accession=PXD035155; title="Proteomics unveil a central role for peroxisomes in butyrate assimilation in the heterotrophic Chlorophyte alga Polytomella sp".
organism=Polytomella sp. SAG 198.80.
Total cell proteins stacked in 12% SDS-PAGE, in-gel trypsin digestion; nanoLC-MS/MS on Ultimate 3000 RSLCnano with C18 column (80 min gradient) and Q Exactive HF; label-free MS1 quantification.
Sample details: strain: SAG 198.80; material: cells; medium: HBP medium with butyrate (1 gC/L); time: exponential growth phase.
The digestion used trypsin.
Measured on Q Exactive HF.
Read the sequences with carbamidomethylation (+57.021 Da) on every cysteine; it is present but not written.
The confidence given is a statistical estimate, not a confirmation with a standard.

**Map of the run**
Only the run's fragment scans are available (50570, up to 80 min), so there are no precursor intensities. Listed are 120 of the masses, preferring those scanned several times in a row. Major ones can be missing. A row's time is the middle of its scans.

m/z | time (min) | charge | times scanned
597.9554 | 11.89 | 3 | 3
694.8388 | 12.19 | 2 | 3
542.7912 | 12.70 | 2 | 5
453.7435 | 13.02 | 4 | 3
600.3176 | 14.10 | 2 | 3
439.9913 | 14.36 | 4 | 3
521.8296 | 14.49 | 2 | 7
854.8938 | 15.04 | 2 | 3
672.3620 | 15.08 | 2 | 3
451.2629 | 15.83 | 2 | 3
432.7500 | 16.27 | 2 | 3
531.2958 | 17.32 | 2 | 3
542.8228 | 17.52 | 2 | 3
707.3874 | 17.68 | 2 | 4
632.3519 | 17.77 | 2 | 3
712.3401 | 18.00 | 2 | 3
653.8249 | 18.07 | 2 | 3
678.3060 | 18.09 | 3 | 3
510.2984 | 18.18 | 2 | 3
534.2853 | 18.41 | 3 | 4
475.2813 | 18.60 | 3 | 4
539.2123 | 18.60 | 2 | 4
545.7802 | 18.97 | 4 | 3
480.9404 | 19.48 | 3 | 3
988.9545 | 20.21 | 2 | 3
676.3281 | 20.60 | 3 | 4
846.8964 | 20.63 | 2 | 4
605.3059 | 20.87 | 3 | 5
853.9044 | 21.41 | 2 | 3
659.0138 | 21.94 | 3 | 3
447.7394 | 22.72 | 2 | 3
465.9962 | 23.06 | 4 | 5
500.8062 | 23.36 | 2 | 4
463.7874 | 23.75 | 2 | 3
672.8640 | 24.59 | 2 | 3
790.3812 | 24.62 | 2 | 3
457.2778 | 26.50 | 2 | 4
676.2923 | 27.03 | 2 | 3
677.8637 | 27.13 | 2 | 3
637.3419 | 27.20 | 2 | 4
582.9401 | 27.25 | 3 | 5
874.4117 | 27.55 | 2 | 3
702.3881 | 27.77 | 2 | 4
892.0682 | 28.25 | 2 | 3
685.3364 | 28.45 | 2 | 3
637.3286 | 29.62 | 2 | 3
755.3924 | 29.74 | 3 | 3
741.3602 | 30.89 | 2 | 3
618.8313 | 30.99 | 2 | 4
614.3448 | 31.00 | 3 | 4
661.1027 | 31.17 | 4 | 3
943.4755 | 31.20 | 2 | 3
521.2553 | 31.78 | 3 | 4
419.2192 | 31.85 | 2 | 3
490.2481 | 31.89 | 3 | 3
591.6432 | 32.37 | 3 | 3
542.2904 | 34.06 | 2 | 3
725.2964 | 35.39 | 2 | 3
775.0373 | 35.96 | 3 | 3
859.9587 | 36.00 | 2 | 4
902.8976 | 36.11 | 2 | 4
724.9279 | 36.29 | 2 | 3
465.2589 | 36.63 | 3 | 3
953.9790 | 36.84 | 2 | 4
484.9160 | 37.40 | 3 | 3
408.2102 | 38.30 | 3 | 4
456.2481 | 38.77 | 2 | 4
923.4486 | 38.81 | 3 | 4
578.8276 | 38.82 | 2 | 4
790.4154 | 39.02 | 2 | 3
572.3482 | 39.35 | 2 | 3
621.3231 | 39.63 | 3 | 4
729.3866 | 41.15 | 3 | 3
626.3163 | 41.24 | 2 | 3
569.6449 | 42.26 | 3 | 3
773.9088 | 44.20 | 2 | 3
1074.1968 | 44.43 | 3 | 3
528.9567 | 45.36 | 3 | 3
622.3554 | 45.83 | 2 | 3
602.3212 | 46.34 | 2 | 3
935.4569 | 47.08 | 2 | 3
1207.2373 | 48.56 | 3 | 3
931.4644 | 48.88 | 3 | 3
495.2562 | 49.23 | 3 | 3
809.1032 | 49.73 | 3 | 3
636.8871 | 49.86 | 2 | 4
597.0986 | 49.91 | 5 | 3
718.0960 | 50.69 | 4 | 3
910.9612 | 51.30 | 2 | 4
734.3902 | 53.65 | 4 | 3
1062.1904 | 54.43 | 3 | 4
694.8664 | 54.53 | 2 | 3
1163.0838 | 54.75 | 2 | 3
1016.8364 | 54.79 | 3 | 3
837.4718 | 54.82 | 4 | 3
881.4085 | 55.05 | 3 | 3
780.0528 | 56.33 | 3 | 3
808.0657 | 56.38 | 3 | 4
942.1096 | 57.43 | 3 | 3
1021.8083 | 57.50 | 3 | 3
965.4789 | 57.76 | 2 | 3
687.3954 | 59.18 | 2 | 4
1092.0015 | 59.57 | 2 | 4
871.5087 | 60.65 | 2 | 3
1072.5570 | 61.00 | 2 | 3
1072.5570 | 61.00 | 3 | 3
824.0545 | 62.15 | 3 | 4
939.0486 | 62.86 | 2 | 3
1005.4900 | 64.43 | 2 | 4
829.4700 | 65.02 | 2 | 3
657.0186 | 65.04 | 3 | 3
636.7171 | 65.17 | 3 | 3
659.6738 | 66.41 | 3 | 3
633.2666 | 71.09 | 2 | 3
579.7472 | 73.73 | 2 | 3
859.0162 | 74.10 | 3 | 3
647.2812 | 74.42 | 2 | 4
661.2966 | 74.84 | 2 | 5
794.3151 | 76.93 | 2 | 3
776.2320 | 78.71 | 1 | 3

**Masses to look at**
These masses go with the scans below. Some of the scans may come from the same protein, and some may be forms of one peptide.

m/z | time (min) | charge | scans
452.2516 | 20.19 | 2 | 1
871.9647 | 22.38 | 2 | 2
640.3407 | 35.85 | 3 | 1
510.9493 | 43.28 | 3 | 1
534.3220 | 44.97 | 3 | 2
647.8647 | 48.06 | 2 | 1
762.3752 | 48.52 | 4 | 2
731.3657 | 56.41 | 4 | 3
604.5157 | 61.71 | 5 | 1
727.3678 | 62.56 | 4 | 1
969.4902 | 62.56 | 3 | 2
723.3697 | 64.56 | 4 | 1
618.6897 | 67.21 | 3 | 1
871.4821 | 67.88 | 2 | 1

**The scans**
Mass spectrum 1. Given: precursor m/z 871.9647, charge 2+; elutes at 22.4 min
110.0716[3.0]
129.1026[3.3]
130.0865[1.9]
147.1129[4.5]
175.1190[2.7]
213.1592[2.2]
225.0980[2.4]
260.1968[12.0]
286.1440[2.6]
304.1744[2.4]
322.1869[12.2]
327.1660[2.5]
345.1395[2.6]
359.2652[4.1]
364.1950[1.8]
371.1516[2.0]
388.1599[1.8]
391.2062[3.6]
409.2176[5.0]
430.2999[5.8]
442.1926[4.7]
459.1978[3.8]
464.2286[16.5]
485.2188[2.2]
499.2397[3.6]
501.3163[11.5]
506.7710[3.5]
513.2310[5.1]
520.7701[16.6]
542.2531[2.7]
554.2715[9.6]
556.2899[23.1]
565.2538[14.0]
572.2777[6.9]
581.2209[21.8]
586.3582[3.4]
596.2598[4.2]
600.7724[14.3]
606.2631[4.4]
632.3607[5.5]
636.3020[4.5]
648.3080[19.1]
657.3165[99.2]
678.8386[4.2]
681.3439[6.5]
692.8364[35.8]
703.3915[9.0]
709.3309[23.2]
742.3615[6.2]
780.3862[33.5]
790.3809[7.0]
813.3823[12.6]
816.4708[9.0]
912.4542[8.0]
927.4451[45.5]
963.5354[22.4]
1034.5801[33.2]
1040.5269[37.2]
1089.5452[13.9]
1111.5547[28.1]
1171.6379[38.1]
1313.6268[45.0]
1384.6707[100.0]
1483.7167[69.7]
Proposed sequence: LAHSYHAFLASDAVIK (99%)
Protein: Ribosomal protein (PPAR00522_LOCUS2490, A0A7S0ULK5, Polytomella parva)
Assignments:
m/z 147.1129: y(1)
m/z 260.1968: y(2)
m/z 359.2652: y(3)
m/z 430.2999: y(4)
m/z 632.3607: y(6)
m/z 703.3915: y(7)
m/z 816.4708: y(8)
m/z 963.5354: y(9)
m/z 1034.5801: y(10)
m/z 1171.6379: y(11)
m/z 322.1869: b(3)
m/z 409.2176: b(4)
m/z 572.2777: b(5)
m/z 709.3309: b(6)
m/z 780.3862: b(7)
m/z 927.4451: b(8)
m/z 464.2286: b(8)²⁺
m/z 1040.5269: b(9)
m/z 520.7701: b(9)²⁺
m/z 1111.5547: b(10)
m/z 556.2899: b(10)²⁺
m/z 1313.6268: b(12)
m/z 657.3165: b(12)²⁺
m/z 1384.6707: b(13)
m/z 692.8364: b(13)²⁺
m/z 1483.7167: b(14)
m/z 742.3615: b(14)²⁺
m/z 129.1026: y(1)-H2O
m/z 130.0865: y(1)-NH3
m/z 304.1744: b(3)-H2O
m/z 391.2062: b(4)-H2O
m/z 554.2715: b(5)-H2O
m/z 648.3080: b(12)-H2O²⁺
m/z 681.3439: a(6)
m/z 213.1592: internal-VI
m/z 225.0980: internal-HS
m/z 345.1395: internal-ASDA
m/z 388.1599: internal-HSY
m/z 459.1978: internal-AHSY
m/z 110.0716: imm H

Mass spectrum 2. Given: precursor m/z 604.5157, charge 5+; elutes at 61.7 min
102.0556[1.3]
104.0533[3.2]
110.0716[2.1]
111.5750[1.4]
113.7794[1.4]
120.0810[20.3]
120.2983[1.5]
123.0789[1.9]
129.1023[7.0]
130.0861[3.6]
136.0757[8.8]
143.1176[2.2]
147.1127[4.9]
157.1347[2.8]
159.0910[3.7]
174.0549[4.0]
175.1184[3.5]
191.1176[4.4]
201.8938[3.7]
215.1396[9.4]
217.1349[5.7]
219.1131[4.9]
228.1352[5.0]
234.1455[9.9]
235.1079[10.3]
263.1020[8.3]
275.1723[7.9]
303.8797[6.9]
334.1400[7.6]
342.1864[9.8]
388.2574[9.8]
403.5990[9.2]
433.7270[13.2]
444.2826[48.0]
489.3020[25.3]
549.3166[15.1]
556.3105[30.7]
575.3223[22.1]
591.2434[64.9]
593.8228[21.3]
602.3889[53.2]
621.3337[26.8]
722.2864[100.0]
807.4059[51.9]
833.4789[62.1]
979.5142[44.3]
Proposed sequence: KDMTDMLDFAALHNIKPMIELFPLSK (90%)
Protein: Alcohol dehydrogenase-like C-terminal domain-containing protein (PPAR00522_LOCUS15429, A0A7S0V6N0, Polytomella parva)
Assignments:
m/z 147.1127: y(1)
m/z 234.1455: y(2)
m/z 444.2826: y(4)
m/z 833.4789: y(7)
m/z 591.2434: b(5)
m/z 722.2864: b(6)
m/z 129.1023: y(1)-H2O
m/z 130.0861: y(1)-NH3
m/z 191.1176: internal-FA-CO
m/z 219.1131: internal-FA
m/z 228.1352: internal-NI
m/z 235.1079: internal-DF-CO
m/z 263.1020: internal-DF
m/z 334.1400: internal-DFA
m/z 342.1864: internal-PMI
m/z 102.0556: imm E
m/z 104.0533: imm M
m/z 110.0716: imm H
m/z 120.0810: imm F

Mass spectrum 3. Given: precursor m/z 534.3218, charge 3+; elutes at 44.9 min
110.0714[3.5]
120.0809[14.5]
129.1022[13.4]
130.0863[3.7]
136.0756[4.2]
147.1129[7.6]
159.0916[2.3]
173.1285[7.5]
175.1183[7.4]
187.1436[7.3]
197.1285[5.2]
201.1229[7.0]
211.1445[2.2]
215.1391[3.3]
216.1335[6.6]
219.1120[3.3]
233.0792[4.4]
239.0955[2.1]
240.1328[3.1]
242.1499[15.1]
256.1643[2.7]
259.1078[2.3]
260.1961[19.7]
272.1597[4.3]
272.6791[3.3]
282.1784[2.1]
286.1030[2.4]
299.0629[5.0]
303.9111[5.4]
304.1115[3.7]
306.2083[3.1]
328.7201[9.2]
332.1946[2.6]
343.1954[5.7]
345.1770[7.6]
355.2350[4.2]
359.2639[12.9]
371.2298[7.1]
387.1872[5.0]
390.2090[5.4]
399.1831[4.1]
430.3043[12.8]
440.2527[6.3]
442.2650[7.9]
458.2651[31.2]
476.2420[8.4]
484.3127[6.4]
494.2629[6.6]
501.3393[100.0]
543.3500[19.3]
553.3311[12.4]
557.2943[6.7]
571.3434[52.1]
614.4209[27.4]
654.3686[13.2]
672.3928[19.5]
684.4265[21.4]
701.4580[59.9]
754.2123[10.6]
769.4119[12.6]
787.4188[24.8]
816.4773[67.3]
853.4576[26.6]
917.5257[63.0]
Proposed sequence: ISKEILTDSIAAVLK (99%)
Protein: Ribosomal protein (PPAR00522_LOCUS2490, A0A7S0ULK5, Polytomella parva)
Assignments:
m/z 147.1129: y(1)
m/z 260.1961: y(2)
m/z 359.2639: y(3)
m/z 430.3043: y(4)
m/z 501.3393: y(5)
m/z 614.4209: y(6)
m/z 701.4580: y(7)
m/z 816.4773: y(8)
m/z 917.5257: y(9)
m/z 201.1229: b(2)
m/z 458.2651: b(4)
m/z 571.3434: b(5)
m/z 684.4265: b(6)
m/z 494.2629: b(9)²⁺
m/z 129.1022: y(1)-H2O
m/z 130.0863: y(1)-NH3
m/z 484.3127: y(5)-NH3
m/z 440.2527: b(4)-H2O
m/z 553.3311: b(5)-H2O
m/z 173.1285: a(2)
m/z 543.3500: a(5)
m/z 187.1436: internal-LT-CO
m/z 197.1285: internal-LT-H2O
m/z 215.1391: internal-LT
m/z 216.1335: internal-SK
m/z 242.1499: internal-AAV
m/z 256.1643: internal-IAA
m/z 272.1597: internal-SIA
m/z 286.1030: internal-TDS-H2O
m/z 304.1115: internal-TDS
m/z 343.1954: internal-SIAA
m/z 345.1770: internal-SKE
m/z 355.2350: internal-IAAV
m/z 371.2298: internal-KEI
m/z 387.1872: internal-DSIA

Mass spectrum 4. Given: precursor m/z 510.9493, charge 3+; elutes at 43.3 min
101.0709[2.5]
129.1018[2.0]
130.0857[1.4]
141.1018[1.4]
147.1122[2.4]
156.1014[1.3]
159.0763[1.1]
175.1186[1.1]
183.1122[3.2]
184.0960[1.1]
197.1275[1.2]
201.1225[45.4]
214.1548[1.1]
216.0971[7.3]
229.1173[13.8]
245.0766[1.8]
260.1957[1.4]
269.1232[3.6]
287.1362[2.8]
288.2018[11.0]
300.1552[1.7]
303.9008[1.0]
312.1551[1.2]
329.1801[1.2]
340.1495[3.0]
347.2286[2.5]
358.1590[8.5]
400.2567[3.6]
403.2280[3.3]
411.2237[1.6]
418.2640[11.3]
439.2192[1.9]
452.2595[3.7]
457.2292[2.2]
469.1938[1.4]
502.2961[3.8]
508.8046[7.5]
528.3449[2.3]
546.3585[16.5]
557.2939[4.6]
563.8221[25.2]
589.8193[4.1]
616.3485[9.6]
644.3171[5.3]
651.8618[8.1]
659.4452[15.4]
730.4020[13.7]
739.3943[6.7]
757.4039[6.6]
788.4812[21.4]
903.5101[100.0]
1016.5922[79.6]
Proposed sequence: DLASQIDEIKASIK (99%)
Protein: Ribosomal protein (PPAR00522_LOCUS2490, A0A7S0ULK5, Polytomella parva)
Assignments:
m/z 147.1122: y(1)
m/z 260.1957: y(2)
m/z 347.2286: y(3)
m/z 418.2640: y(4)
m/z 546.3585: y(5)
m/z 659.4452: y(6)
m/z 788.4812: y(7)
m/z 903.5101: y(8)
m/z 452.2595: y(8)²⁺
m/z 1016.5922: y(9)
m/z 508.8046: y(9)²⁺
m/z 616.3485: y(11)²⁺
m/z 651.8618: y(12)²⁺
m/z 229.1173: b(2)
m/z 300.1552: b(3)
m/z 557.2939: b(10)²⁺
m/z 129.1018: y(1)-H2O
m/z 130.0857: y(1)-NH3
m/z 400.2567: y(4)-H2O
m/z 528.3449: y(5)-H2O
m/z 563.8221: y(10)-H2O²⁺
m/z 201.1225: a(2)
m/z 159.0763: internal-AS
m/z 216.0971: internal-SQ
m/z 245.0766: internal-DE
m/z 269.1232: internal-ASQ-H2O
m/z 287.1362: internal-ASQ
m/z 329.1801: internal-SQI
m/z 340.1495: internal-IDE-H2O
m/z 358.1590: internal-IDE
m/z 101.0709: imm Q

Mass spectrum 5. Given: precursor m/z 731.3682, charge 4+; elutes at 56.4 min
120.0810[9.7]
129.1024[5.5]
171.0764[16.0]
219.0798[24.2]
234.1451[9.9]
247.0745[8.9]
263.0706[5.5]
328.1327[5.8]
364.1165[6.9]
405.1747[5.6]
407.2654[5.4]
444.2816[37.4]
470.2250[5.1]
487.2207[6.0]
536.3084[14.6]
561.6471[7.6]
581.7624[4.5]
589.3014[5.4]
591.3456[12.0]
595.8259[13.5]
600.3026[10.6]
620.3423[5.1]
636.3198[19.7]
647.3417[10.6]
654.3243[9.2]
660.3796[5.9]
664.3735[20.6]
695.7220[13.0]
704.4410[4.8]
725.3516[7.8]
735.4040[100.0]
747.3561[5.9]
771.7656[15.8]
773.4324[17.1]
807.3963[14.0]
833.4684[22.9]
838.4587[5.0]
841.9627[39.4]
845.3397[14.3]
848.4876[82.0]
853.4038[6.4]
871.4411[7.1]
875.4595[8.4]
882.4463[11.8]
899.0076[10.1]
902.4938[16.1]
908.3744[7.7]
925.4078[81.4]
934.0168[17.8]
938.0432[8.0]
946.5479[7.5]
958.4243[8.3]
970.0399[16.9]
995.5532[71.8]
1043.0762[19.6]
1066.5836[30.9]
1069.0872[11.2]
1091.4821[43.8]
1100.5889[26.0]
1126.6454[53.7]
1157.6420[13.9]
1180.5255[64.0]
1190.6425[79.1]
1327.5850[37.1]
Compared with scan 2, this peptide measures about 96.10 Da lighter. The peaks in common include scan 2's y(2), y(4) and y(7).
Proposed sequence: DM(ox)TDMLDFAALHNIKPM(ox)IELFPLSK (65%); alternatively DMTDM(ox)LDFAALHNIKPM(ox)IELFPLSK (35%)
The doubt is over which residue is modified.
Protein: Alcohol dehydrogenase-like C-terminal domain-containing protein (PPAR00522_LOCUS15429, A0A7S0V6N0, Polytomella parva)
Assignments under the best match:
m/z 234.1451: y(2)
m/z 444.2816: y(4)
m/z 591.3456: y(5)
m/z 704.4410: y(6)
m/z 833.4684: y(7)
m/z 946.5479: y(8)
m/z 1190.6425: y(10)
m/z 595.8259: y(10)²⁺
m/z 773.4324: y(13)²⁺
m/z 841.9627: y(14)²⁺
m/z 561.6471: y(14)³⁺
m/z 934.0168: y(16)²⁺
m/z 1043.0762: y(18)²⁺
m/z 695.7220: y(18)³⁺
m/z 1100.5889: y(19)²⁺
m/z 771.7656: y(20)³⁺
m/z 263.0706: b(2)
m/z 364.1165: b(3)
m/z 129.1024: y(1)-H2O
m/z 1126.6454: y(10)-CH4SO
m/z 405.1747: internal-DFAA
m/z 487.2207: internal-PM(ox)IE
m/z 600.3026: internal-PM(ox)IEL
m/z 120.0810: imm F

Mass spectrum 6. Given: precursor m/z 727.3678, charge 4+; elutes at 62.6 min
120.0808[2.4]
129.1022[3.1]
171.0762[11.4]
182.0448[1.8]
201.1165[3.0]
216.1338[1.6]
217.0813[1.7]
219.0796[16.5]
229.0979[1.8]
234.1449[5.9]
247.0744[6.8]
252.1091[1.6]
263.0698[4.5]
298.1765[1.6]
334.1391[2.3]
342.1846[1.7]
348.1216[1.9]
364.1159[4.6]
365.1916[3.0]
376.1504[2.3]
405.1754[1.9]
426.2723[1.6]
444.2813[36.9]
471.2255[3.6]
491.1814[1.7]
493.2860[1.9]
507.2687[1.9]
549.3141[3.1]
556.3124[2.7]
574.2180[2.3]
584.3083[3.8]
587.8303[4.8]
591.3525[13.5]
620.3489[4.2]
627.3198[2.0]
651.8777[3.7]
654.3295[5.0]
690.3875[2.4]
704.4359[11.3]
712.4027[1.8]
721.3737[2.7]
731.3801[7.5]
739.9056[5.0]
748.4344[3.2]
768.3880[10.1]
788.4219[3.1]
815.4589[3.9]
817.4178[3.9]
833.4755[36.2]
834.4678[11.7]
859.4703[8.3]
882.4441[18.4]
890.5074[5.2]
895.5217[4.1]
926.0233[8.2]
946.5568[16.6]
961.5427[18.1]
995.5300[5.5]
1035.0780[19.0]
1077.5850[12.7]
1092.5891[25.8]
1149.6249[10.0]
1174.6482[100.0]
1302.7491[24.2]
Compared with scan 2, the neutral mass is about 112.10 Da lighter. The peaks in common include scan 2's y(2), y(4) and y(7).
Proposed sequence: DMTDM(ox)LDFAALHNIKPMIELFPLSK (55%); alternatively DM(ox)TDMLDFAALHNIKPMIELFPLSK (45%)
The doubt is over which residue is modified.
Protein: Alcohol dehydrogenase-like C-terminal domain-containing protein (PPAR00522_LOCUS15429, A0A7S0V6N0, Polytomella parva)
Assignments under the best match:
m/z 234.1449: y(2)
m/z 444.2813: y(4)
m/z 591.3525: y(5)
m/z 704.4359: y(6)
m/z 833.4755: y(7)
m/z 946.5568: y(8)
m/z 1077.5850: y(9)
m/z 1174.6482: y(10)
m/z 587.8303: y(10)²⁺
m/z 1302.7491: y(11)
m/z 651.8777: y(11)²⁺
m/z 556.3124: y(14)³⁺
m/z 890.5074: y(15)²⁺
m/z 926.0233: y(16)²⁺
m/z 961.5427: y(17)²⁺
m/z 1035.0780: y(18)²⁺
m/z 690.3875: y(18)³⁺
m/z 1092.5891: y(19)²⁺
m/z 247.0744: b(2)
m/z 348.1216: b(3)
m/z 129.1022: y(1)-H2O
m/z 216.1338: y(2)-H2O
m/z 426.2723: y(4)-H2O
m/z 815.4589: y(7)-H2O
m/z 219.0796: a(2)
m/z 217.0813: internal-TD
m/z 229.0979: internal-PM
m/z 252.1091: internal-HN
m/z 263.0698: internal-DM(ox)
m/z 298.1765: internal-PLS
m/z 334.1391: internal-DFA
m/z 342.1846: internal-PMI
m/z 364.1159: internal-TDM(ox)
m/z 365.1916: internal-LHN
m/z 376.1504: internal-DM(ox)L
m/z 405.1754: internal-DFAA
m/z 471.2255: internal-PMIE
m/z 491.1814: internal-DM(ox)LD
m/z 493.2860: internal-HNIK
m/z 584.3083: internal-PMIEL
m/z 731.3801: internal-PMIELF
m/z 120.0808: imm F

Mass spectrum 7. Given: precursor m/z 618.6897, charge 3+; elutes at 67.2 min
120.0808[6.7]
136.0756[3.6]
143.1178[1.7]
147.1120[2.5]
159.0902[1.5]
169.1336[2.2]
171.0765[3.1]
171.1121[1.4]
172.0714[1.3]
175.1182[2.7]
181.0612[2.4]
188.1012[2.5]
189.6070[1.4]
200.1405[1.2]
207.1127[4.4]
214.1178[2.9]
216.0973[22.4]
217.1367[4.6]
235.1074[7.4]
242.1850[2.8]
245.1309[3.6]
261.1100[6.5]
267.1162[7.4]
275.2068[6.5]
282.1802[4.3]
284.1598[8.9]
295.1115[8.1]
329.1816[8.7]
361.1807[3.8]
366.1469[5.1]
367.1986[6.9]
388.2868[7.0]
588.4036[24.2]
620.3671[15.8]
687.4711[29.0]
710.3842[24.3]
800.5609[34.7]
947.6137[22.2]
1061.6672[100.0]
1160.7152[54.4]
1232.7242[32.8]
Proposed sequence: TNIMYAVNFLVSLLKK (99%)
Protein: Ribosomal protein (PPAR00522_LOCUS2490, A0A7S0ULK5, Polytomella parva)
Assignments:
m/z 147.1120: y(1)
m/z 275.2068: y(2)
m/z 388.2868: y(3)
m/z 588.4036: y(5)
m/z 687.4711: y(6)
m/z 800.5609: y(7)
m/z 947.6137: y(8)
m/z 1061.6672: y(9)
m/z 216.0973: b(2)
m/z 329.1816: b(3)
m/z 188.1012: a(2)
m/z 143.1178: internal-AV-CO
m/z 171.1121: internal-AV
m/z 207.1127: internal-YA-CO
m/z 214.1178: internal-VN
m/z 217.1367: internal-IM-CO
m/z 235.1074: internal-YA
m/z 242.1850: internal-LK
m/z 245.1309: internal-IM
m/z 267.1162: internal-MY-CO
m/z 295.1115: internal-MY
m/z 366.1469: internal-MYA
m/z 120.0808: imm F
m/z 136.0756: imm Y

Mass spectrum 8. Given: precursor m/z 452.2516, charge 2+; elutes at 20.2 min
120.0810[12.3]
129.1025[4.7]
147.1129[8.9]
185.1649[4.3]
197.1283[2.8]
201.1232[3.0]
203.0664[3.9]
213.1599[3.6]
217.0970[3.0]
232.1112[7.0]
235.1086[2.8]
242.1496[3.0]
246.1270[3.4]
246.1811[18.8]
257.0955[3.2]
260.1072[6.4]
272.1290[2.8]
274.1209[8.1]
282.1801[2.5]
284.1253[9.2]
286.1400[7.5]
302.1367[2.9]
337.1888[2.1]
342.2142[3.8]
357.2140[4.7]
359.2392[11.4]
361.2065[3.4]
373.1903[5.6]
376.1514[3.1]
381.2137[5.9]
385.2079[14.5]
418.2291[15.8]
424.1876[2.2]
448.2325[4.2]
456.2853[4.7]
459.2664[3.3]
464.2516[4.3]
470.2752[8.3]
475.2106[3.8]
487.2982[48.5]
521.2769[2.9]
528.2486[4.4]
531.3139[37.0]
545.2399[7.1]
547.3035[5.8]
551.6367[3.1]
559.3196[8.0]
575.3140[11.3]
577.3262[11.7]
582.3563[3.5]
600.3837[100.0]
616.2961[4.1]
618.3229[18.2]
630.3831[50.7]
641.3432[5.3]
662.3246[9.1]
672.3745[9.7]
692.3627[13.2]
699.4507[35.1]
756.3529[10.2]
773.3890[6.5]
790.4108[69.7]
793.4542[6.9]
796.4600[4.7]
Proposed sequence: ICVLGDVK (99%)
Protein: Ribosomal protein (PPAR00522_LOCUS2490, A0A7S0ULK5, Polytomella parva)
Assignments:
m/z 147.1129: y(1)
m/z 246.1811: y(2)
m/z 361.2065: y(3)
m/z 418.2291: y(4)
m/z 531.3139: y(5)
m/z 630.3831: y(6)
m/z 790.4108: y(7)
m/z 274.1209: b(2)
m/z 373.1903: b(3)
m/z 129.1025: y(1)-H2O
m/z 773.3890: y(7)-NH3
m/z 246.1270: a(2)
m/z 286.1400: internal-LGD
m/z 385.2079: internal-VLGD

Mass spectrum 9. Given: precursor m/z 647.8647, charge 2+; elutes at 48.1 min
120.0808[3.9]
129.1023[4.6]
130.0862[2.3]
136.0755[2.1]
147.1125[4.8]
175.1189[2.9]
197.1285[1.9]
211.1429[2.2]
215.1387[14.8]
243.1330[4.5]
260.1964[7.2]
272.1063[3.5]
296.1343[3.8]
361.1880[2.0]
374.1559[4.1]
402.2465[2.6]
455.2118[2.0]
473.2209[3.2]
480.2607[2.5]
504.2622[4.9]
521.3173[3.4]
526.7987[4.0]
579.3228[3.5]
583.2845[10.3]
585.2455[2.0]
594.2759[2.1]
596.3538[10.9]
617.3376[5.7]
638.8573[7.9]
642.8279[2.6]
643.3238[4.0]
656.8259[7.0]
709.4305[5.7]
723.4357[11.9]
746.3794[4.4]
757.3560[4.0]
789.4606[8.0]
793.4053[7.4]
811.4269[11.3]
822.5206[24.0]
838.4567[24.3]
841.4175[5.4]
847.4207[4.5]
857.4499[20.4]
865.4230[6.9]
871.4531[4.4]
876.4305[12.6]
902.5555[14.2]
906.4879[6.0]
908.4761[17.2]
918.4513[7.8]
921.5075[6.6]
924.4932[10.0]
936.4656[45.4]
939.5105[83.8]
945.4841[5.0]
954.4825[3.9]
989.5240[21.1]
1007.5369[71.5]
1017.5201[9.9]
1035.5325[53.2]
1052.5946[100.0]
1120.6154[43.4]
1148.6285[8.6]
Proposed sequence: EILTDSIAAVLK, carrying a sodium ion in place of a proton (+21.982 Da) at an undetermined site (90%)
Protein: Ribosomal protein (PPAR00522_LOCUS2490, A0A7S0ULK5, Polytomella parva)
Assignments:
m/z 147.1125: y(1)
m/z 260.1964: y(2)
m/z 838.4567: y(8)
m/z 939.5105: y(9)
m/z 1052.5946: y(10)
m/z 526.7987: y(10)²⁺
m/z 243.1330: b(2)
m/z 594.2759: b(5)
m/z 865.4230: b(8)
m/z 936.4656: b(9)
m/z 1035.5325: b(10)
m/z 1148.6285: b(11)
m/z 129.1023: y(1)-H2O
m/z 130.0862: y(1)-NH3
m/z 921.5075: y(9)-H2O
m/z 847.4207: b(8)-H2O
m/z 918.4513: b(9)-H2O
m/z 1017.5201: b(10)-H2O
m/z 215.1387: a(2)
m/z 1007.5369: a(10)
m/z 1120.6154: a(11)
m/z 638.8573: precursor-H2O²⁺

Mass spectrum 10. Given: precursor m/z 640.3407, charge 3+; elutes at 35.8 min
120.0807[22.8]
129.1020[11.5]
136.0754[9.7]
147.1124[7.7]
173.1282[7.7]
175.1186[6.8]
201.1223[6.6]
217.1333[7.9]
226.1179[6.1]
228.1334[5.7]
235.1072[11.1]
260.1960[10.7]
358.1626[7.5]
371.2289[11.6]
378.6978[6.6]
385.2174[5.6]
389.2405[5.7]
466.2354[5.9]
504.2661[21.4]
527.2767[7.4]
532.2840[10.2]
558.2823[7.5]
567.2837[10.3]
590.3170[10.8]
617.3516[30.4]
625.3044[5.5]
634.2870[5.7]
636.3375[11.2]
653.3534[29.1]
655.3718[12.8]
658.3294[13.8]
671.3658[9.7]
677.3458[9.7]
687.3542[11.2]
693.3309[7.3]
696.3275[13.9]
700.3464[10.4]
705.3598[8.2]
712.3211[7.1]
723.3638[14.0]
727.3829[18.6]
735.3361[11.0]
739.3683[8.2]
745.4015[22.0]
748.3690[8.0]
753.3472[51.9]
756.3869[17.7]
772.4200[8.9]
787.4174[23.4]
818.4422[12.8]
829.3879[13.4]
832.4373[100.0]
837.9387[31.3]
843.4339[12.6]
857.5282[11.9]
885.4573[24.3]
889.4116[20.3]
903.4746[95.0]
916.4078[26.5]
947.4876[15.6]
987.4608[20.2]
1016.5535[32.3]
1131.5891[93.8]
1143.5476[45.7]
Proposed sequence: FPTSINKDLASQIDEIK (99%)
Protein: Ribosomal protein (PPAR00522_LOCUS2490, A0A7S0ULK5, Polytomella parva)
Assignments:
m/z 147.1124: y(1)
m/z 260.1960: y(2)
m/z 389.2405: y(3)
m/z 504.2661: y(4)
m/z 617.3516: y(5)
m/z 745.4015: y(6)
m/z 832.4373: y(7)
m/z 1131.5891: y(10)
m/z 687.3542: y(12)²⁺
m/z 787.4174: y(14)²⁺
m/z 837.9387: y(15)²⁺
m/z 903.4746: b(8)
m/z 1016.5535: b(9)
m/z 129.1020: y(1)-H2O
m/z 371.2289: y(3)-H2O
m/z 885.4573: b(8)-H2O
m/z 217.1333: a(2)
m/z 173.1282: internal-SI-CO
m/z 201.1223: internal-SI
m/z 228.1334: internal-IN
m/z 358.1626: internal-IDE
m/z 120.0807: imm F

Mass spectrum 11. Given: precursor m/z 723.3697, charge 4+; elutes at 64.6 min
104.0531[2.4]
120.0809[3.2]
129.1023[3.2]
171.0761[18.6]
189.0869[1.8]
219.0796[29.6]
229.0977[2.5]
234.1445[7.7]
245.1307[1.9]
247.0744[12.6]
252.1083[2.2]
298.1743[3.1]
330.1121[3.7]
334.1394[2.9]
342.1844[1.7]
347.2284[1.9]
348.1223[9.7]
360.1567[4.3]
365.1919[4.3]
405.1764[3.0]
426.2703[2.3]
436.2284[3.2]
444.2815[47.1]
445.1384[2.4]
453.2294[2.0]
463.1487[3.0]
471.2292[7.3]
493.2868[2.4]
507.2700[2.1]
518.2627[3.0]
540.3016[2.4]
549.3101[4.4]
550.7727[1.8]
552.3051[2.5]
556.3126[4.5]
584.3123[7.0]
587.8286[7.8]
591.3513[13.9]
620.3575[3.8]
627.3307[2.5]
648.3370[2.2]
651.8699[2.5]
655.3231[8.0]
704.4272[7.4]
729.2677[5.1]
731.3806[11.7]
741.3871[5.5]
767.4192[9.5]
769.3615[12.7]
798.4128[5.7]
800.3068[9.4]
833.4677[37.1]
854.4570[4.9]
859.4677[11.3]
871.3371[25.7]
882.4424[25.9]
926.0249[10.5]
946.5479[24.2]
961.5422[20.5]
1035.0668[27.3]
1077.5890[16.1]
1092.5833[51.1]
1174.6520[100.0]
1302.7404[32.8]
Relative to scan 2, this peptide measures about 128.09 Da lighter. The peaks in common include that scan's y(2), y(4) and y(7). Shifted by that mass: scan 2's b(5) to 463.1487 (b(4) here).
Proposed sequence: DMTDMLDFAALHNIKPMIELFPLSK (99%)
Protein: Alcohol dehydrogenase-like C-terminal domain-containing protein (PPAR00522_LOCUS15429, A0A7S0V6N0, Polytomella parva)
Assignments:
m/z 234.1445: y(2)
m/z 347.2284: y(3)
m/z 444.2815: y(4)
m/z 591.3513: y(5)
m/z 704.4272: y(6)
m/z 833.4677: y(7)
m/z 946.5479: y(8)
m/z 1077.5890: y(9)
m/z 1174.6520: y(10)
m/z 587.8286: y(10)²⁺
m/z 1302.7404: y(11)
m/z 651.8699: y(11)²⁺
m/z 556.3126: y(14)³⁺
m/z 926.0249: y(16)²⁺
m/z 961.5422: y(17)²⁺
m/z 1035.0668: y(18)²⁺
m/z 1092.5833: y(19)²⁺
m/z 247.0744: b(2)
m/z 348.1223: b(3)
m/z 463.1487: b(4)
m/z 129.1023: y(1)-H2O
m/z 426.2703: y(4)-H2O
m/z 330.1121: b(3)-H2O
m/z 445.1384: b(4)-H2O
m/z 219.0796: a(2)
m/z 229.0977: internal-PM
m/z 245.1307: internal-ML
m/z 252.1083: internal-HN
m/z 298.1743: internal-PLS
m/z 334.1394: internal-DFA
m/z 342.1844: internal-PMI
m/z 360.1567: internal-DML
m/z 365.1919: internal-LHN
m/z 405.1764: internal-DFAA
m/z 436.2284: internal-ALHN
m/z 493.2868: internal-HNIK
m/z 104.0531: imm M
m/z 120.0809: imm F

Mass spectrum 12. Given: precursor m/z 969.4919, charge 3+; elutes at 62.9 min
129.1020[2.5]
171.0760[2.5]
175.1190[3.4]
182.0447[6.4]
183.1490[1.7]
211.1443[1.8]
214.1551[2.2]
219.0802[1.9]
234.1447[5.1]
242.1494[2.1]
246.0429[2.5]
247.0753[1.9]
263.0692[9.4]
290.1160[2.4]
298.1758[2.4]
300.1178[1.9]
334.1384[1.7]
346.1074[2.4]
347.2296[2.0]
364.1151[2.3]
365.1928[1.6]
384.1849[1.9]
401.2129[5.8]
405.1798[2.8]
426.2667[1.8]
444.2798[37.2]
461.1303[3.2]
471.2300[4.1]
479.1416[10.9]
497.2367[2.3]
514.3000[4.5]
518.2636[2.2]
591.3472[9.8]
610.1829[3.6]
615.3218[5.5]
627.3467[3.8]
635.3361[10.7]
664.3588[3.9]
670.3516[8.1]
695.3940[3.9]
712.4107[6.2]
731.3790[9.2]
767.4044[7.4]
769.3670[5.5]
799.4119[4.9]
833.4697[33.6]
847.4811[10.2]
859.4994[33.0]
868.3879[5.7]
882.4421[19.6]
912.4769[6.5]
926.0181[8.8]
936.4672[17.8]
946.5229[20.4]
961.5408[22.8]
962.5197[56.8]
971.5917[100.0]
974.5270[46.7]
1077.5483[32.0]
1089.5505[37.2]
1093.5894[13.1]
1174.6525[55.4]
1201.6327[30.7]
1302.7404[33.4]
Against scan 11, the neutral mass is about 16.00 Da heavier. The peaks in common include that scan's y(3), y(4), y(5), y(7), y(10), y(11), y(16)²⁺ and y(17)²⁺. Shifted by that mass: scan 11's b(4) to 479.1416.
Proposed sequence: DM(ox)TDMLDFAALHNIKPMIELFPLSK (99%)
Protein: Alcohol dehydrogenase-like C-terminal domain-containing protein (PPAR00522_LOCUS15429, A0A7S0V6N0, Polytomella parva)
Assignments:
m/z 234.1447: y(2)
m/z 347.2296: y(3)
m/z 444.2798: y(4)
m/z 591.3472: y(5)
m/z 833.4697: y(7)
m/z 1174.6525: y(10)
m/z 1302.7404: y(11)
m/z 926.0181: y(16)²⁺
m/z 961.5408: y(17)²⁺
m/z 263.0692: b(2)
m/z 364.1151: b(3)
m/z 479.1416: b(4)
m/z 610.1829: b(5)
m/z 129.1020: y(1)-H2O
m/z 426.2667: y(4)-H2O
m/z 300.1178: b(3)-CH4SO
m/z 346.1074: b(3)-H2O
m/z 461.1303: b(4)-H2O
m/z 298.1758: internal-PLS
m/z 334.1384: internal-DFA
m/z 365.1928: internal-LHN
m/z 731.3790: internal-PMIELF

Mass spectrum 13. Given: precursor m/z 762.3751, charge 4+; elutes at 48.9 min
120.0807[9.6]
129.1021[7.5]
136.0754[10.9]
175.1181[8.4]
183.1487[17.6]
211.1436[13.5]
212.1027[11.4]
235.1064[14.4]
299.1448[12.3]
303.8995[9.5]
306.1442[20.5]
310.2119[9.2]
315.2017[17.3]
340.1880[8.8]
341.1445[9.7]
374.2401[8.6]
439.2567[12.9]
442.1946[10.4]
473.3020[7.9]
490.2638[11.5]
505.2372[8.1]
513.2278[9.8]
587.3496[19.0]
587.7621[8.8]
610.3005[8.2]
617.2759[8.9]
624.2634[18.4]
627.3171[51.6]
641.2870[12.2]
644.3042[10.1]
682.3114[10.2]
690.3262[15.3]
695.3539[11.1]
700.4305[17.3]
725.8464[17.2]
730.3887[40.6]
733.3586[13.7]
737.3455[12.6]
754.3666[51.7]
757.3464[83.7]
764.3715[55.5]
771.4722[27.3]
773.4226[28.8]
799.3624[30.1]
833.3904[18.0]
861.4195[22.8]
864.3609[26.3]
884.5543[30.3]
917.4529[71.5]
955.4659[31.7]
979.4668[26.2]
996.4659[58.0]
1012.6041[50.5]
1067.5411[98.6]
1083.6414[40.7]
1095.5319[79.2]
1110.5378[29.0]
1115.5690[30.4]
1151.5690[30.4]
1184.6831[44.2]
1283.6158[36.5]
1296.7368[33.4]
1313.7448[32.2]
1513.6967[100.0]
Proposed sequence: no confident match

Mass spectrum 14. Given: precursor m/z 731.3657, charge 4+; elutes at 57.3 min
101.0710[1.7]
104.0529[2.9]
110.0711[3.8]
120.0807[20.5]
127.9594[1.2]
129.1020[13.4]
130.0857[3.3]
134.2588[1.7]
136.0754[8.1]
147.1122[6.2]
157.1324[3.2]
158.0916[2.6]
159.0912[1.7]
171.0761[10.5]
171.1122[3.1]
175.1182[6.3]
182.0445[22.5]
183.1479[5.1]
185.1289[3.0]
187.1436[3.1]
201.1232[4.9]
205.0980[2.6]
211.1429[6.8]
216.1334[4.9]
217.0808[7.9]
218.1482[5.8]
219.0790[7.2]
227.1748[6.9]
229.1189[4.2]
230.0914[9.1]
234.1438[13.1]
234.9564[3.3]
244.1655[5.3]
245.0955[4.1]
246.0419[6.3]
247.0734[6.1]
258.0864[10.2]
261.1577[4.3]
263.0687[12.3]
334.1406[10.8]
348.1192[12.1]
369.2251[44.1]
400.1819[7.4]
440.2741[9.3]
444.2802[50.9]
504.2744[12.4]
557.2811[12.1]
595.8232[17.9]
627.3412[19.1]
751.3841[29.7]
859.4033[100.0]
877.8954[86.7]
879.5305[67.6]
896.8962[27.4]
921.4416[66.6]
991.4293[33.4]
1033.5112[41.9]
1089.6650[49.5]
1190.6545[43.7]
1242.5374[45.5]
Proposed sequence: DMTDM(ox)LDFAALHNIKPM(ox)IELFPLSK (45%); alternatively DM(ox)TDMLDFAALHNIKPM(ox)IELFPLSK (45%)
The doubt is over which residue is modified.
Protein: Alcohol dehydrogenase-like C-terminal domain-containing protein (PPAR00522_LOCUS15429, A0A7S0V6N0, Polytomella parva)
Assignments under the best match:
m/z 147.1122: y(1)
m/z 234.1438: y(2)
m/z 444.2802: y(4)
m/z 1190.6545: y(10)
m/z 595.8232: y(10)²⁺
m/z 247.0734: b(2)
m/z 348.1192: b(3)
m/z 859.4033: b(22)³⁺
m/z 129.1020: y(1)-H2O
m/z 130.0857: y(1)-NH3
m/z 216.1334: y(2)-H2O
m/z 219.0790: a(2)
m/z 334.1406: internal-DFA
m/z 104.0529: imm M
m/z 110.0711: imm H
m/z 120.0807: imm F

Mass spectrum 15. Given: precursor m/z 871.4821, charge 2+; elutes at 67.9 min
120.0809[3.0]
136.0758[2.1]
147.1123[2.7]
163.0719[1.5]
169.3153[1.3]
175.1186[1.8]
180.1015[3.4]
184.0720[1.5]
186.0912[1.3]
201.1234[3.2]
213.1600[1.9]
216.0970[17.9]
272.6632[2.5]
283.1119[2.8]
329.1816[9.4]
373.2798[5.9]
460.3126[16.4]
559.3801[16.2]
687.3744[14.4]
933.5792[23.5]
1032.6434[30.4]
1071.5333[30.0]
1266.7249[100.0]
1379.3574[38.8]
Relative to scan 7, this peptide measures about 112.10 Da lighter. The peaks in common include scan 7's b(2), b(3) and y(1).
Proposed sequence: TNIM(ox)YAVNFLVSLLK (99%)
Protein: Ribosomal protein (PPAR00522_LOCUS2490, A0A7S0ULK5, Polytomella parva)
Assignments:
m/z 147.1123: y(1)
m/z 373.2798: y(3)
m/z 460.3126: y(4)
m/z 559.3801: y(5)
m/z 933.5792: y(8)
m/z 1032.6434: y(9)
m/z 216.0970: b(2)
m/z 329.1816: b(3)
m/z 201.1234: internal-SL
m/z 213.1600: internal-LV
m/z 120.0809: imm F
m/z 136.0758: imm Y

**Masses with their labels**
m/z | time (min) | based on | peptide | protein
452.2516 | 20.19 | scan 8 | ICVLGDVK | Ribosomal protein (A0A7S0ULK5)
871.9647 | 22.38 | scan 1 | LAHSYHAFLASDAVIK | Ribosomal protein (A0A7S0ULK5)
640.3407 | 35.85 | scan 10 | FPTSINKDLASQIDEIK | Ribosomal protein (A0A7S0ULK5)
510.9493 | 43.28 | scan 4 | DLASQIDEIKASIK | Ribosomal protein (A0A7S0ULK5)
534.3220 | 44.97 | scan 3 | ISKEILTDSIAAVLK | Ribosomal protein (A0A7S0ULK5)
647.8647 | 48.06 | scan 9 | EILTDSIAAVLK with a sodium ion in place of a proton (+21.982 Da) (unlocalised) | Ribosomal protein (A0A7S0ULK5)
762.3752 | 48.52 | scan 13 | unknown | -
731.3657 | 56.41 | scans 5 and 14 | DM(ox)TDMLDFAALHNIKPM(ox)IELFPLSK (site uncertain) | Alcohol dehydrogenase-like C-terminal domain-containing protein (A0A7S0V6N0)
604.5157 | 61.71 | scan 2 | KDMTDMLDFAALHNIKPMIELFPLSK | Alcohol dehydrogenase-like C-terminal domain-containing protein (A0A7S0V6N0)
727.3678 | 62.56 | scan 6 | DMTDM(ox)LDFAALHNIKPMIELFPLSK (site uncertain) | Alcohol dehydrogenase-like C-terminal domain-containing protein (A0A7S0V6N0)
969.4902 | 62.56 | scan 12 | DM(ox)TDMLDFAALHNIKPMIELFPLSK | Alcohol dehydrogenase-like C-terminal domain-containing protein (A0A7S0V6N0)
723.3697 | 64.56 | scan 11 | DMTDMLDFAALHNIKPMIELFPLSK | Alcohol dehydrogenase-like C-terminal domain-containing protein (A0A7S0V6N0)
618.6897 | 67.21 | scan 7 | TNIMYAVNFLVSLLKK | Ribosomal protein (A0A7S0ULK5)
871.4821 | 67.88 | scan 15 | TNIM(ox)YAVNFLVSLLK | Ribosomal protein (A0A7S0ULK5)

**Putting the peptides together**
- Scans 1, 3, 4, 7, 8, 9, 10 and 15: 8 peptides of Ribosomal protein (PPAR00522_LOCUS2490, A0A7S0ULK5, Polytomella parva). These scans cover residues 4-18, 64-71, 102-117, 133-153 and 178-193 of its 214 residues.
- Scans 2, 5, 6, 11, 12 and 14: 2 peptides of Alcohol dehydrogenase-like C-terminal domain-containing protein (PPAR00522_LOCUS15429, A0A7S0V6N0, Polytomella parva). These scans cover residues 113-138 of its 140 residues.